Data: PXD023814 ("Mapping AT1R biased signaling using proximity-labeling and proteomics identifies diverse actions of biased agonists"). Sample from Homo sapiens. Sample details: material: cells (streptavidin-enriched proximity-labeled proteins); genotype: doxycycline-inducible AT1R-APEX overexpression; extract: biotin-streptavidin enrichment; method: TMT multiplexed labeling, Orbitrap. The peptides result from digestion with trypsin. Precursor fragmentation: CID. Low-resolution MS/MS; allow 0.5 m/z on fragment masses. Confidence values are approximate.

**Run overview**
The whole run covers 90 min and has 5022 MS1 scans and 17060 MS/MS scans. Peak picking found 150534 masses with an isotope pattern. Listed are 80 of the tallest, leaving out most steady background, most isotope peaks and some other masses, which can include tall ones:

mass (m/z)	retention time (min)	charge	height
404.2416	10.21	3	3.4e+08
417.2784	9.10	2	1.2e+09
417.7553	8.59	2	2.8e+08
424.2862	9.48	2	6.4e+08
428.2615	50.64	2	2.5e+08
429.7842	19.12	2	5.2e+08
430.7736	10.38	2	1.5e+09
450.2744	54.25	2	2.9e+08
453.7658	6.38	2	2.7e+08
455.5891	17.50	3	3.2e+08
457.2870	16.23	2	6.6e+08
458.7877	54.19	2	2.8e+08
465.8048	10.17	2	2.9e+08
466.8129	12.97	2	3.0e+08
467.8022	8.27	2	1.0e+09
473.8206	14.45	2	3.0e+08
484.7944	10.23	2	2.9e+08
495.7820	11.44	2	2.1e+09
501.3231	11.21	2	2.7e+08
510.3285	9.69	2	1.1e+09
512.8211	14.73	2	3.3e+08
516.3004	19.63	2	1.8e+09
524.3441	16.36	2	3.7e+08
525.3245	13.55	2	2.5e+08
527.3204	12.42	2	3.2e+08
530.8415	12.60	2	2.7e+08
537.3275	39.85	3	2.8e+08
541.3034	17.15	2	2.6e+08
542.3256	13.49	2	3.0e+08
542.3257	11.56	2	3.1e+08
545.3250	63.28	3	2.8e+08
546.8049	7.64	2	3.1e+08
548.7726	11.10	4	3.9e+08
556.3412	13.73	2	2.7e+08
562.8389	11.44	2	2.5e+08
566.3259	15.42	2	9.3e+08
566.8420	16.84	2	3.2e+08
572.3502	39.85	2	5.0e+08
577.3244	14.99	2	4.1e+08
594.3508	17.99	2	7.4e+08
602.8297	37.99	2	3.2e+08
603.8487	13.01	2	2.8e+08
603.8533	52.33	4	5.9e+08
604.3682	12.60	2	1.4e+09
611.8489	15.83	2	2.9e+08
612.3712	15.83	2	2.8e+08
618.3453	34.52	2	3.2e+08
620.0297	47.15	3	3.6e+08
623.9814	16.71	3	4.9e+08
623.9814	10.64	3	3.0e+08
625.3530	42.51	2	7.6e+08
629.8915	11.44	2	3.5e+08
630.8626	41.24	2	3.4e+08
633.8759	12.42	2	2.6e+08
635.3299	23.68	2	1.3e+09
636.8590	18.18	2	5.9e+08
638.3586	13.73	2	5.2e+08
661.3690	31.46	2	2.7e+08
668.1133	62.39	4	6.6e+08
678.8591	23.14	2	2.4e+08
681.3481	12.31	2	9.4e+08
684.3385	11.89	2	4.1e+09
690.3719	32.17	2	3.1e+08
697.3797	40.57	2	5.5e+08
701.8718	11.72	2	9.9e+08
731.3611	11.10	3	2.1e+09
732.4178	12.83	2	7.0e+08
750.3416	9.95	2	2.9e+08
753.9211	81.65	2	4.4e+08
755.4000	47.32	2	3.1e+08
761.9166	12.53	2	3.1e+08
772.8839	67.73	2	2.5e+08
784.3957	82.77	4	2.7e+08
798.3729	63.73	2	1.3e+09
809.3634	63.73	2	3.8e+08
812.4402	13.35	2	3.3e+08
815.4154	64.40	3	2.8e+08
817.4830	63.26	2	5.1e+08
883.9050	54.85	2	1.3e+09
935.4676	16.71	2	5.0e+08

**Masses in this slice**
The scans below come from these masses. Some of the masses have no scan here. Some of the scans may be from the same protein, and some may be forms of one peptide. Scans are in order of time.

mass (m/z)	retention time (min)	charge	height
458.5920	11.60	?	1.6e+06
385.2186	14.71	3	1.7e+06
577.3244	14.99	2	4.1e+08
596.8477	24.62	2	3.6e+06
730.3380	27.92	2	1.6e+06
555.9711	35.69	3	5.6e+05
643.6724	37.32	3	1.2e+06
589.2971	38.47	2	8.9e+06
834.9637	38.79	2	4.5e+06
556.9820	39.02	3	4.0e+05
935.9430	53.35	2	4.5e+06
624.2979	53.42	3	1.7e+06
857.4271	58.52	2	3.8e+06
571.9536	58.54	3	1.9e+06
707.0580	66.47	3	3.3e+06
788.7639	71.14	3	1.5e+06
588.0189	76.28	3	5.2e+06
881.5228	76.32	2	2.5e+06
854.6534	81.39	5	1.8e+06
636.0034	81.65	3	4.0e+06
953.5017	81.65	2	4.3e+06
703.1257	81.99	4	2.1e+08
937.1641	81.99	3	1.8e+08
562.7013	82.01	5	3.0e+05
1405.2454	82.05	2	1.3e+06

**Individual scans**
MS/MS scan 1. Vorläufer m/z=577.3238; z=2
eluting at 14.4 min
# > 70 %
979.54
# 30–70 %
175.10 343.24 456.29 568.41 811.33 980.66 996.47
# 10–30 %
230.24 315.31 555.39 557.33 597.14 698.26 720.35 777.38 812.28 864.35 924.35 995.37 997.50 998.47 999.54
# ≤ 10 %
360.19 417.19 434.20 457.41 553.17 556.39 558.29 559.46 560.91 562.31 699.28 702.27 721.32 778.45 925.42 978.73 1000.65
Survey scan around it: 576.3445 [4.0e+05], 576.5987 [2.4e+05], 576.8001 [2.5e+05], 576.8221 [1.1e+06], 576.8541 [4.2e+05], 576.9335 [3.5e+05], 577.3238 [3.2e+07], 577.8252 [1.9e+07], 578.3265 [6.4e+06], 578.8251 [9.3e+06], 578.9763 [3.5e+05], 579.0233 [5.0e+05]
Putative peptide: [TMT6plex]-LITYGSDR [confident]
Protein: Propionyl-CoA carboxylase alpha chain, mitochondrial (PCCA, P05165)
Peak identities: y1 (175.10) | a1 (315.31) | b1 (343.24) | y3-NH3 (360.19) | y4-NH3 (417.19) | y4 (434.20) | b2 (456.29) | b2 iso1 (457.41) | b3 (557.33) | b3 iso1 (558.29) | p-H2O++ (568.41) | y5 (597.14) | y6 (698.26) | y6 iso1 (699.28) | b4 (720.35) | b4 iso1 (721.32) | b5 (777.38) | b5 iso1 (778.45) | y7 (811.33) | y7 iso1 (812.28) | b6 (864.35) | b7 (979.54) | b7 iso1 (980.66)

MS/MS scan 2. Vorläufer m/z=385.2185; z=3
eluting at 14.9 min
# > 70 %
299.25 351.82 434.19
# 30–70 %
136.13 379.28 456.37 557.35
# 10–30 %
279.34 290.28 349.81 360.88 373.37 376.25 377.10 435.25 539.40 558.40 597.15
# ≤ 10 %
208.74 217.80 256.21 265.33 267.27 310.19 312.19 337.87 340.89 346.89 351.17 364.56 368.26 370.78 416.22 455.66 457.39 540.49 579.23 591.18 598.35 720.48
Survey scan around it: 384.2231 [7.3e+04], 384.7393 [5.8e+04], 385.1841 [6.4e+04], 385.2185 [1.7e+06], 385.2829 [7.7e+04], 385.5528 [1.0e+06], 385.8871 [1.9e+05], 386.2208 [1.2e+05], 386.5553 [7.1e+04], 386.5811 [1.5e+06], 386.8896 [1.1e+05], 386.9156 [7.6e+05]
The same neutral mass as scan 1, in a different charge state. The peaks in common include that scan's b2, b3, b4, y4 and y5.
Putative peptide: [TMT6plex]-LITYGSDR [confident]
Protein: Propionyl-CoA carboxylase alpha chain, mitochondrial (PCCA, P05165)
Peak identities: Imm-Y (136.13) | y4++ (217.80) | b3++ (279.34) | y2 or y5-H2O++ (290.28) | y5++ (299.25) | y6++ (349.81) | b4-H2O++ (351.82) | b4++ (360.88) | y3 (377.10) | p-H2O+++ (379.28) | y4 (434.19) | y4 iso1 (435.25) | b2 (456.37) | b2 iso1 (457.39) | b3-H2O (539.40) | b3-H2O iso1 (540.49) | b3 (557.35) | b3 iso1 (558.40) | y5-H2O (579.23) | y5 (597.15) | b4 (720.48)

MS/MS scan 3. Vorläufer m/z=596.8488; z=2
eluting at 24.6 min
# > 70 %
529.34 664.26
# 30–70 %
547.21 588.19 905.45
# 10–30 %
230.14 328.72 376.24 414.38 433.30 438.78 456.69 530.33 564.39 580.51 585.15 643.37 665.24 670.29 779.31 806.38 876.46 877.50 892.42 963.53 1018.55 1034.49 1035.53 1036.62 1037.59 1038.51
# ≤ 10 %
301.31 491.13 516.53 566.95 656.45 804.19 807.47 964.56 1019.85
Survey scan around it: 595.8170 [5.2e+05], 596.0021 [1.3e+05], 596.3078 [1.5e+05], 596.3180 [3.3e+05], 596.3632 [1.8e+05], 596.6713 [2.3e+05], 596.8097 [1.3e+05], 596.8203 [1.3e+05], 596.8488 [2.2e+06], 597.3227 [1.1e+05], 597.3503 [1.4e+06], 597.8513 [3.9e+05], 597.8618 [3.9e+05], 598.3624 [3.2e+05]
Putative peptide: [TMT6plex]-ALDNYVIR [confident]
Protein: Propionyl-CoA carboxylase alpha chain, mitochondrial (PCCA, P05165)
Peak identities: b1 (301.31) | b2 (414.38) | b3 (529.34) | b3 iso1 (530.33) | p-H2O++ (588.19) | b4 (643.37) | y5 (664.26) | y5 iso1 (665.24) | y6 (779.31) | b5 (806.38) | b5 iso1 (807.47) | y7 (892.42) | b6 (905.45) | b7 (1018.55)

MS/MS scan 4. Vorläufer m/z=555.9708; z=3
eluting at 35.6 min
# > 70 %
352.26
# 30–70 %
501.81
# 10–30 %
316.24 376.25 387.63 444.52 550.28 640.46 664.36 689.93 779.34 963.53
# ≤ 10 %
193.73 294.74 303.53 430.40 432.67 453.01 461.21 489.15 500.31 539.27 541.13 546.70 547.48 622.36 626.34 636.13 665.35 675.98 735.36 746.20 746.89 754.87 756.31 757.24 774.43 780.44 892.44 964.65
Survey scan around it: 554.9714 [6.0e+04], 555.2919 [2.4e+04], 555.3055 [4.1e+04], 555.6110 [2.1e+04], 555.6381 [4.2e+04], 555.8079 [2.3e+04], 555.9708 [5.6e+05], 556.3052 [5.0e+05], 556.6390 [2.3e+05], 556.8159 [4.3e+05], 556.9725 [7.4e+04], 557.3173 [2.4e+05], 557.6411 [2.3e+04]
Relative to scan 3, this peptide measures about 473.21 Da heavier. Shared peaks include that scan's y5, y6 and y7. Moved by the same mass: scan 3's b1 to 774.43 (b5 here).
Putative peptide: [TMT6plex]-RMADALDNYVIR [confident]
Protein: Propionyl-CoA carboxylase alpha chain, mitochondrial (PCCA, P05165)
Peak identities: b1++ (193.73) | b3++ (294.74) | b4++ (352.26) | b5++ (387.63) | b6++ (444.52) | a2 (489.15) | b2-NH3 (500.31) | b7++ (501.81) | y4 (550.28) | b9++ (640.46) | y5 (664.36) | y5 iso1 (665.35) | b10++ (689.93) | b5-H2O (756.31) | b5 (774.43) | y6 (779.34) | y6 iso1 (780.44) | y7 (892.44) | y8 (963.53) | y8 iso1 (964.65)

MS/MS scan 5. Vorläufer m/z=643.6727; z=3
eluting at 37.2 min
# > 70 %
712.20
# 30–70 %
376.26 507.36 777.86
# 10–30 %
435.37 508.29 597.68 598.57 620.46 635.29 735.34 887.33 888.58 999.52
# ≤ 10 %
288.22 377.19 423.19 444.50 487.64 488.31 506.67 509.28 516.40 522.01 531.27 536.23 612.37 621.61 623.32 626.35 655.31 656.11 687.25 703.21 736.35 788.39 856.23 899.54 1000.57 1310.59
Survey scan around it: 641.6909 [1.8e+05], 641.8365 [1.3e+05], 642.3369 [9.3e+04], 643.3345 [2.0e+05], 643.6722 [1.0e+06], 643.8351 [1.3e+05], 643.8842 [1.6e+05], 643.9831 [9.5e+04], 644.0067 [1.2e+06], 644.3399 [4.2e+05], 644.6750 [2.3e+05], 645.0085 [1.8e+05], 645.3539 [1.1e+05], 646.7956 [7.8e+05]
Putative peptide: [TMT6plex]-SPDSATVSGYDIMK[TMT6plex] [confident]
Protein: Myosin phosphatase Rho-interacting protein (MPRIP, Q6WCQ1)
Peak identities: y1 (376.26) | y1 iso1 (377.19) | b7-H2O++ (435.37) | b7++ (444.50) | b8++ (487.64) | y2 (507.36) | y2 iso1 (508.29) | b9++ (516.40) | y7++ (522.01) | b10++ (597.68) | y3 (620.46) | b11++ (655.31) | b5 (687.25) | b12++ (712.20) | y4 (735.34) | y4 iso1 (736.35) | b13++ (777.86) | b6 (788.39) | b7 (887.33)

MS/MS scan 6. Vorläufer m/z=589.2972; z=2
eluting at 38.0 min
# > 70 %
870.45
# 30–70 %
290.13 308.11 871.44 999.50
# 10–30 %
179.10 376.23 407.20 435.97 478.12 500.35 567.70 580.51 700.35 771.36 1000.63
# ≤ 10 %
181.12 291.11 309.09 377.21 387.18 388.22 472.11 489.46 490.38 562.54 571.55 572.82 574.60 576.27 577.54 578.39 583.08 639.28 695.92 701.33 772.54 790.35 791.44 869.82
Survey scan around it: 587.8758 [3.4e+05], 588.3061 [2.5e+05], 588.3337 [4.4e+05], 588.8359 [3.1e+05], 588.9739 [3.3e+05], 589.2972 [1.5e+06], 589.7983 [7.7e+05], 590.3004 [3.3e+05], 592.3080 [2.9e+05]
Putative peptide: [TMT6plex]-INGWAVEC[Carbamidomethyl] [confident]
Protein: Propionyl-CoA carboxylase alpha chain, mitochondrial (PCCA, P05165)
Peak identities: y1 (179.10) | y2-H2O (290.13) | y2 (308.11) | y3 (407.20) | y4 (478.12) | p-H2O++ (580.51) | b4 (700.35) | b4 iso1 (701.33) | b5 (771.36) | b5 iso1 (772.54) | b6 (870.45) | b6 iso1 (871.44) | b7 (999.50) | b7 iso1 (1000.63)

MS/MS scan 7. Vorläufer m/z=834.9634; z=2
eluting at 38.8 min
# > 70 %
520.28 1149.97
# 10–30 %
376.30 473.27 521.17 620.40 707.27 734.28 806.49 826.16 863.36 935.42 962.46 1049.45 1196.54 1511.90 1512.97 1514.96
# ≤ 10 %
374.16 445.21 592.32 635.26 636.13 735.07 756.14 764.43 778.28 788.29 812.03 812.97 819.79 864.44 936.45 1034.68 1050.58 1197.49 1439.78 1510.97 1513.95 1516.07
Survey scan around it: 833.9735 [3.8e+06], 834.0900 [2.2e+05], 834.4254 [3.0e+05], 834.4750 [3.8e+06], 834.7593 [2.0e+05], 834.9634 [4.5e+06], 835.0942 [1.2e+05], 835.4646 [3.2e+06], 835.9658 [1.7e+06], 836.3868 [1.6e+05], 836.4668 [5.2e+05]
Putative peptide: [TMT6plex]-GSVFSVEVDGSK[TMT6plex] [confident]
Protein: Propionyl-CoA carboxylase alpha chain, mitochondrial (PCCA, P05165)
Peak identities: b2 (374.16) | y1 (376.30) | b3 (473.27) | y3 (520.28) | y3 iso1 (521.17) | a4 (592.32) | b4 (620.40) | y4 (635.26) | y4 iso1 (636.13) | b5 (707.27) | y5 (734.28) | b6-H2O (788.29) | b6 (806.49) | p-H2O++ (826.16) | y6 (863.36) | y6 iso1 (864.44) | b7 (935.42) | b7 iso1 (936.45) | y7 (962.46) | b8 (1034.68) | y8 (1049.45) | y8 iso1 (1050.58) | y9 (1196.54) | y9 iso1 (1197.49)

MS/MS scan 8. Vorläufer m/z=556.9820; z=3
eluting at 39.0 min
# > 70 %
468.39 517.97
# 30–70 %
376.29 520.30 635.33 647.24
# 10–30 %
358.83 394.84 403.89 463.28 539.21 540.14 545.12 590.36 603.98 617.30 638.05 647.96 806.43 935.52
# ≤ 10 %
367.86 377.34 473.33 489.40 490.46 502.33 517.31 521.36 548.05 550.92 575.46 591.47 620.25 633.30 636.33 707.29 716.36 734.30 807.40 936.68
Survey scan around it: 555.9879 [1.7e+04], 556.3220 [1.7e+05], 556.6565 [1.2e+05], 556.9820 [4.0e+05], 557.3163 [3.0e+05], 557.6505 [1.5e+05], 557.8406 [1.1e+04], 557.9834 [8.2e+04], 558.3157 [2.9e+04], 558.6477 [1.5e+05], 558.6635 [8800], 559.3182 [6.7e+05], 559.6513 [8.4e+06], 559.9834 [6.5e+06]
Same neutral mass as scan 7, at another charge and at about the same time. Shared peaks include that scan's b4, b5, b6, b7, y1, y3, y4 and y5.
Putative peptide: [TMT6plex]-GSVFSVEVDGSK[TMT6plex] [fairly confident]
Protein: Propionyl-CoA carboxylase alpha chain, mitochondrial (PCCA, P05165)
Peak identities: y5++ (367.86) | y1 (376.29) | y1 iso1 (377.34) | b6-H2O++ (394.84) | b6++ (403.89) | y2 (463.28) | b7++ (468.39) | b3 (473.33) | y3-H2O (502.33) | b8++ (517.97) | y3 (520.30) | y3 iso1 (521.36) | p-H2O+++ (550.92) | b9++ (575.46) | b10++ (603.98) | y4-H2O (617.30) | b4 (620.25) | y4 (635.33) | y4 iso1 (636.33) | b11++ (647.24) | b5 (707.29) | y5-H2O (716.36) | y5 (734.30) | b6 (806.43) | b6 iso1 (807.40) | b7 (935.52) | b7 iso1 (936.68)

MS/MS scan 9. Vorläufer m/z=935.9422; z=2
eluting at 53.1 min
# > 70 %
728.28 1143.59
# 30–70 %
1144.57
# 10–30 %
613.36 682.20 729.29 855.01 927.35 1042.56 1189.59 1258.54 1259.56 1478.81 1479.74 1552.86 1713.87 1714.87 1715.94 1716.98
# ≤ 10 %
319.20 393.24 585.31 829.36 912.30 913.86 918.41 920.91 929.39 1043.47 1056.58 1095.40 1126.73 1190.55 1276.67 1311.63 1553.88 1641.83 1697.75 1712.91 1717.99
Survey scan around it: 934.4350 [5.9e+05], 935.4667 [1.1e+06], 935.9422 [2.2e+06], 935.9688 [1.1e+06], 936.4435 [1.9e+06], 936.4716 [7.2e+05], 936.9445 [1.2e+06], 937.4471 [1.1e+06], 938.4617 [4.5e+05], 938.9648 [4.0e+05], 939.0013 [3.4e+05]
Putative peptide: [TMT6plex]-YGYDSNLFSFESGR [confident]
Protein: Fibroblast growth factor receptor substrate 2 (FRS2, Q8WU20) (or a close relative)
Peak identities: y3 (319.20) | b1 (393.24) | a3 (585.31) | b3 (613.36) | y6 (682.20) | b4 (728.28) | b4 iso1 (729.29) | y7 (829.36) | b6-NH3 (912.30) | b6 (929.39) | b7 (1042.56) | b7 iso1 (1043.47) | y9 (1056.58) | y10 (1143.59) | y10 iso1 (1144.57) | b8 (1189.59) | b8 iso1 (1190.55) | y11 (1258.54) | b9 (1276.67) | y13 (1478.81) | y13 iso1 (1479.74) | b11 (1552.86) | b11 iso1 (1553.88)

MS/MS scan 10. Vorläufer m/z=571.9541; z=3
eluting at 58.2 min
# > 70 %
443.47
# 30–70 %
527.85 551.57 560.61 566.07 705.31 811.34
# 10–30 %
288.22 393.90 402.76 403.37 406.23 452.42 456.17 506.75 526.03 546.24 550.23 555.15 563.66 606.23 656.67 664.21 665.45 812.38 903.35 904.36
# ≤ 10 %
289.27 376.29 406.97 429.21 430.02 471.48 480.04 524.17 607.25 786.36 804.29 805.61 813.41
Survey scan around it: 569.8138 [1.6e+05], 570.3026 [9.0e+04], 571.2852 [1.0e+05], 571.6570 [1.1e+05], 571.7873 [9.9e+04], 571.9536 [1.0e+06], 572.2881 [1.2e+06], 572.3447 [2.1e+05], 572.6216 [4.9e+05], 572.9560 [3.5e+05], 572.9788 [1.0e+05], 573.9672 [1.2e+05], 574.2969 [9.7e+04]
Putative peptide: [TMT6plex]-DC[Carbamidomethyl]TPTVFNFDIR [confident]
Protein: Fibroblast growth factor receptor substrate 2 (FRS2, Q8WU20)
Peak identities: y2 (288.22) | y6++ (406.23) | b6-H2O++ (443.47) | b6++ (452.42) | y7++ (456.17) | y8++ (506.75) | b7++ (526.03) | y4 (550.23) | y9++ (555.15) | p-H2O+++ (566.07) | b3 (606.23) | b3 iso1 (607.25) | y5 (664.21) | b5-H2O (786.36) | b5 (804.29) | y6 (811.34) | b6 (903.35) | b6 iso1 (904.36)

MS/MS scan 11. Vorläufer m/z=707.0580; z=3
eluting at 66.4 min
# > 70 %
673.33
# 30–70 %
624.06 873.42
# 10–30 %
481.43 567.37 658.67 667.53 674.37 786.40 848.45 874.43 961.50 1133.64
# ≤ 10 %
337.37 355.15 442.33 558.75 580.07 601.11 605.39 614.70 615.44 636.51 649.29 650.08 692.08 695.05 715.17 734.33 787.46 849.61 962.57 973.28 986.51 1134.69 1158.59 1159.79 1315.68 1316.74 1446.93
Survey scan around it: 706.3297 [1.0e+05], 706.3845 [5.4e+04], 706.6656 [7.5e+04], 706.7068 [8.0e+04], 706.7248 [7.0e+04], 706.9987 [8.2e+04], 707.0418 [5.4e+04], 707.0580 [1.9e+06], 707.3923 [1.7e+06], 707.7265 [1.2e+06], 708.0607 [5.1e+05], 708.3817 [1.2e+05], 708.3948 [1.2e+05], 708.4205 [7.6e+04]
Putative peptide: [TMT6plex]-LVYENIN[Deamidated]GLSIPSASGVR [fairly confident]
Protein: Fibroblast growth factor receptor substrate 2 (FRS2, Q8WU20)
Peak identities: y7++ (337.37) | b2 (442.33) | b6++ (481.43) | b8++ (567.37) | y12++ (580.07) | b3 (605.39) | b9++ (624.06) | y13++ (636.51) | b10-H2O++ (658.67) | b10++ (667.53) | y7 (673.33) | y7 iso1 (674.37) | b11-H2O++ (715.17) | b4 (734.33) | y8 (786.40) | y8 iso1 (787.46) | b5 (848.45) | b5 iso1 (849.61) | y9 (873.42) | y9 iso1 (874.43) | b6 (961.50) | b6 iso1 (962.57) | b17++ (973.28) | y10 (986.51) | b8 (1133.64) | b8 iso1 (1134.69) | y12 (1158.59) | b10-H2O (1315.68) | b10-H2O iso1 (1316.74) | b11 (1446.93)

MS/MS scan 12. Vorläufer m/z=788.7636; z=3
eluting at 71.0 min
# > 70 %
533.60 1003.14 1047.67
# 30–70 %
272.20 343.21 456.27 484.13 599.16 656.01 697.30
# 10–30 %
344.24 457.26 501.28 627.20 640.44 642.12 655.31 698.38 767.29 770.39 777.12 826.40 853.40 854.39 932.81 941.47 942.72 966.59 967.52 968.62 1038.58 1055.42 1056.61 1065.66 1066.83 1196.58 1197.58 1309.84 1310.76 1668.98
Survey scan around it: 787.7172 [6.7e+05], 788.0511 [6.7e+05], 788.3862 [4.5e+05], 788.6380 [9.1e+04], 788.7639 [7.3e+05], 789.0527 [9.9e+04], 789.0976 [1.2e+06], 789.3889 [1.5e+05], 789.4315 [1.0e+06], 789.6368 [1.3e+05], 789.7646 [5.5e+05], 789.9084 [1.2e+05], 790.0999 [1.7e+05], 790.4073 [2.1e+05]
Putative peptide: [TMT6plex]-LIPGDQIVMINDEPVSAAPR [confident]
Protein: FERM and PDZ domain-containing protein 4 (FRMPD4, Q14CM0)
Peak identities: y2 (272.20) | y3 or b1 (343.21) | b2 (456.27) | b2 iso1 (457.26) | y5 (501.28) | b8++ (533.60) | b10++ (655.31) | y7 (697.30) | y7 iso1 (698.38) | b12++ (770.39) | y8 (826.40) | b6 (853.40) | b15++ (932.81) | y9 (941.47) | b7 (966.59) | b7 iso1 (967.52) | y10 (1055.42) | b8 (1065.66) | b9 (1196.58) | b10 (1309.84) | b10 iso1 (1310.76)

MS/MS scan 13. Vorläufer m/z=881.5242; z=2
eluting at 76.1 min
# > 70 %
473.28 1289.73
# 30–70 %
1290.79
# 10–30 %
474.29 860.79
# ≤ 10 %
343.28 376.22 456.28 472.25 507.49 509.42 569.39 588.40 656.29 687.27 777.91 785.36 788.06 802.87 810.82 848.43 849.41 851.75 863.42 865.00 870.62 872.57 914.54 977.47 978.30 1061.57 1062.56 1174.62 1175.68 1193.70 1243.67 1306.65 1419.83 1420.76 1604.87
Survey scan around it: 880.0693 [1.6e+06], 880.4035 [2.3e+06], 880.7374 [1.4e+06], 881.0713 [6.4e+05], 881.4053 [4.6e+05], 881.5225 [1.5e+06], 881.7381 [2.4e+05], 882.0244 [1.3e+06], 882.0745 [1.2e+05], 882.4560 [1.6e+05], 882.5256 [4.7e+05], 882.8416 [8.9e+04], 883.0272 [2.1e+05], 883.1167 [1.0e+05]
Putative peptide: [TMT6plex]-IILSEEFIDPK[TMT6plex] [confident]
Protein: Vang-like protein 1 (VANGL1, Q8TAA9)
Peak identities: b1 (343.28) | y1 (376.22) | y2 (473.28) | y2 iso1 (474.29) | b3 (569.39) | y3 (588.40) | b4 (656.29) | b5 (785.36) | y5 (848.43) | y5 iso1 (849.41) | p-H2O++ (872.57) | b6 (914.54) | y6 (977.47) | b7 (1061.57) | b7 iso1 (1062.56) | b8 (1174.62) | y8 (1193.70) | b9 (1289.73) | b9 iso1 (1290.79) | y9 (1306.65) | y10 (1419.83) | y10 iso1 (1420.76)

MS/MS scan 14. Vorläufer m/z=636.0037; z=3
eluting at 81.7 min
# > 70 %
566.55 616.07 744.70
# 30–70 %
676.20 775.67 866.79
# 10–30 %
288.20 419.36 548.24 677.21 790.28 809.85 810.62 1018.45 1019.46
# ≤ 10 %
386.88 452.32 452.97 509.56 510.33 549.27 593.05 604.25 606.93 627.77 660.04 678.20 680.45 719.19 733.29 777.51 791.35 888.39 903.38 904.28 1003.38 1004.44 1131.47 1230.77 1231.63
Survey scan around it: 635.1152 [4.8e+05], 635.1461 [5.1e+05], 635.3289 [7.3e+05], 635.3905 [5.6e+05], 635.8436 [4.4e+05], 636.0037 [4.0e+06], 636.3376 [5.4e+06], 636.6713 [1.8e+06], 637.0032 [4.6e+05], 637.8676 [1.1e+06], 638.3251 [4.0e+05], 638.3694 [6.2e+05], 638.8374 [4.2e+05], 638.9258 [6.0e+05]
Putative peptide: [TMT6plex]-EC[Carbamidomethyl]ITGLDLVQEMIR [confident]
Protein: Propionyl-CoA carboxylase alpha chain, mitochondrial (PCCA, P05165)
Peak identities: y2 (288.20) | y3 (419.36) | b6++ (452.32) | y4 (548.24) | y4 iso1 (549.27) | b8++ (566.55) | a3 (604.25) | b9-H2O++ (606.93) | b9++ (616.07) | y5 (676.20) | b4 (733.29) | b11++ (744.70) | y6 (775.67) | b5 (790.28) | b5 iso1 (791.35) | b12++ (809.85) | b13++ (866.79) | y7 (888.39) | b6 (903.38) | y8 (1003.38) | b7 (1018.45) | b7 iso1 (1019.46) | b8 (1131.47) | b9 (1230.77) | b9 iso1 (1231.63)

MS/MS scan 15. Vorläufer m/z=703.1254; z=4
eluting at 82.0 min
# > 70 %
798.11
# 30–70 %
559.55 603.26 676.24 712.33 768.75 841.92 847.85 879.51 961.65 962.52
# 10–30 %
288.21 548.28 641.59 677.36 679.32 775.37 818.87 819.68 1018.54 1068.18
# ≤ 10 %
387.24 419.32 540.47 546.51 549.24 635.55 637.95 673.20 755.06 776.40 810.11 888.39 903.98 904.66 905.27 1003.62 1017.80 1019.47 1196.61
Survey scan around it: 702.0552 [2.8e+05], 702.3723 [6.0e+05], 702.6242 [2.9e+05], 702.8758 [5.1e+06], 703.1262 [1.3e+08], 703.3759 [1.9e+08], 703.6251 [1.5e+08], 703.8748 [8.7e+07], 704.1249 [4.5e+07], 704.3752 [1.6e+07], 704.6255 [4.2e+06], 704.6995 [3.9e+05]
Against scan 14, this peptide measures about 903.48 Da heavier. The peaks in common include scan 14's y2, y3, y4, y5, y6, y7 and y8. Shifted by that mass, divided by the ion's charge: that scan's b6++ to 903.98 (b14++ here), b8++ to 1018.54 (b16++ here), b11++ to 1196.61 (b19++ here).
Putative peptide: [TMT6plex]-LQVEHPVTEC[Carbamidomethyl]ITGLDLVQEMIR [confident]
Protein: Propionyl-CoA carboxylase alpha chain, mitochondrial (PCCA, P05165)
Peak identities: y2 (288.21) | y3 (419.32) | y4 (548.28) | y4 iso1 (549.24) | y11++ (637.95) | y5 (676.24) | y5 iso1 (677.36) | b10++ (712.33) | b11++ (768.75) | y6 (775.37) | y6 iso1 (776.40) | b12-H2O++ (810.11) | b12++ (818.87) | b13++ (847.85) | y7 (888.39) | b14++ (903.98) | b15++ (961.65) | y8 (1003.62) | b16++ (1018.54) | b19++ (1196.61)

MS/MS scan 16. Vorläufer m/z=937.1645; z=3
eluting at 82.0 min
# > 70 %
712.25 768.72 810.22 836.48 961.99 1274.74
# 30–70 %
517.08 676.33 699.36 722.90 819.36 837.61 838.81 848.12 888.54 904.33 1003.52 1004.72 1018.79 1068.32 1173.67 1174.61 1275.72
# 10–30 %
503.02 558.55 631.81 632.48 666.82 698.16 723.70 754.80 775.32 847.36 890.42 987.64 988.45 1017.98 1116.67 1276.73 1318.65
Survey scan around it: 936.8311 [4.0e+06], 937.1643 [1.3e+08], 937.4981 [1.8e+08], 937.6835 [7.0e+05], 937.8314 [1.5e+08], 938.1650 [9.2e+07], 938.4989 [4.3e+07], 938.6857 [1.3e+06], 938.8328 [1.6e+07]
The same neutral mass as scan 15, in a different charge state and at about the same time. Recurring here: that scan's b11++, b13++, b14++, b15++, y5, y6, y7 and y8.
Putative peptide: [TMT6plex]-LQVEHPVTEC[Carbamidomethyl]ITGLDLVQEMIR [confident]
Protein: Propionyl-CoA carboxylase alpha chain, mitochondrial (PCCA, P05165)
Peak identities: b7++ (517.08) | b9++ (631.81) | y5 (676.33) | b4 (699.36) | b11++ (768.72) | y6 (775.32) | b12++ or b5-NH3 (819.36) | b5 (836.48) | b5 iso1 (837.61) | y14++ (838.81) | b13++ (847.36) | y7 (888.54) | b14++ (904.33) | b15++ (961.99) | y17++ (987.64) | y8 (1003.52) | b16++ (1017.98) | y9 or b8-NH3 (1116.67) | y10 (1173.67) | y10 iso1 (1174.61) | y11 (1274.74) | y11 iso1 (1275.72) | b21++ (1318.65)

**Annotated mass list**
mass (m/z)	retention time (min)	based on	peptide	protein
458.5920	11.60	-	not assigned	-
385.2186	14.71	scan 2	[TMT6plex]-LITYGSDR	PCCA
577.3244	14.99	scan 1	[TMT6plex]-LITYGSDR	PCCA
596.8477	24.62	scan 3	[TMT6plex]-ALDNYVIR	PCCA
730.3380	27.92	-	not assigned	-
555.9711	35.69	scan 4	[TMT6plex]-RMADALDNYVIR	PCCA
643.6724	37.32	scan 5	[TMT6plex]-SPDSATVSGYDIMK[TMT6plex]	MPRIP
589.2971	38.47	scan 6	[TMT6plex]-INGWAVEC[Carbamidomethyl]	PCCA
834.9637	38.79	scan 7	[TMT6plex]-GSVFSVEVDGSK[TMT6plex]	PCCA
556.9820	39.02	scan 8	[TMT6plex]-GSVFSVEVDGSK[TMT6plex]	PCCA
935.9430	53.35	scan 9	[TMT6plex]-YGYDSNLFSFESGR	FRS2 (or a close relative)
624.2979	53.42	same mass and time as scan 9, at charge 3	[TMT6plex]-YGYDSNLFSFESGR	FRS2 (or a close relative)
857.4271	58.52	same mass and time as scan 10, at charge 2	[TMT6plex]-DC[Carbamidomethyl]TPTVFNFDIR	FRS2
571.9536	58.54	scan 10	[TMT6plex]-DC[Carbamidomethyl]TPTVFNFDIR	FRS2
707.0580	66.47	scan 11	[TMT6plex]-LVYENIN[Deamidated]GLSIPSASGVR	FRS2
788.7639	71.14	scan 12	[TMT6plex]-LIPGDQIVMINDEPVSAAPR	FRMPD4
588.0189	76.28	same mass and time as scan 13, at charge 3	[TMT6plex]-IILSEEFIDPK[TMT6plex]	VANGL1
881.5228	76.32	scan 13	[TMT6plex]-IILSEEFIDPK[TMT6plex]	VANGL1
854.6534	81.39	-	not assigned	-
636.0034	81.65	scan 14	[TMT6plex]-EC[Carbamidomethyl]ITGLDLVQEMIR	PCCA
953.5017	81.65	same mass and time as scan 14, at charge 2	[TMT6plex]-EC[Carbamidomethyl]ITGLDLVQEMIR	PCCA
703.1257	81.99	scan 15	[TMT6plex]-LQVEHPVTEC[Carbamidomethyl]ITGLDLVQEMIR	PCCA
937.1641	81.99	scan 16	[TMT6plex]-LQVEHPVTEC[Carbamidomethyl]ITGLDLVQEMIR	PCCA
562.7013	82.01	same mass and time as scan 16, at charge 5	[TMT6plex]-LQVEHPVTEC[Carbamidomethyl]ITGLDLVQEMIR	PCCA
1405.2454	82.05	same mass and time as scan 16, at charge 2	[TMT6plex]-LQVEHPVTEC[Carbamidomethyl]ITGLDLVQEMIR	PCCA

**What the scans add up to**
- Scans 1, 2, 3, 4, 6, 7, 8, 14, 15 and 16: 7 peptides of Propionyl-CoA carboxylase alpha chain, mitochondrial (PCCA, P05165). These scans cover residues 354-375, 391-398, 452-459, 465-476 and 578-589 of its 728 residues.
- Scans 9, 10 and 11: 3 peptides of Fibroblast growth factor receptor substrate 2 (FRS2, Q8WU20). These scans cover residues 65-78, 304-321 and 414-425 of its 508 residues. 1 of the peptides could also come from a close relative.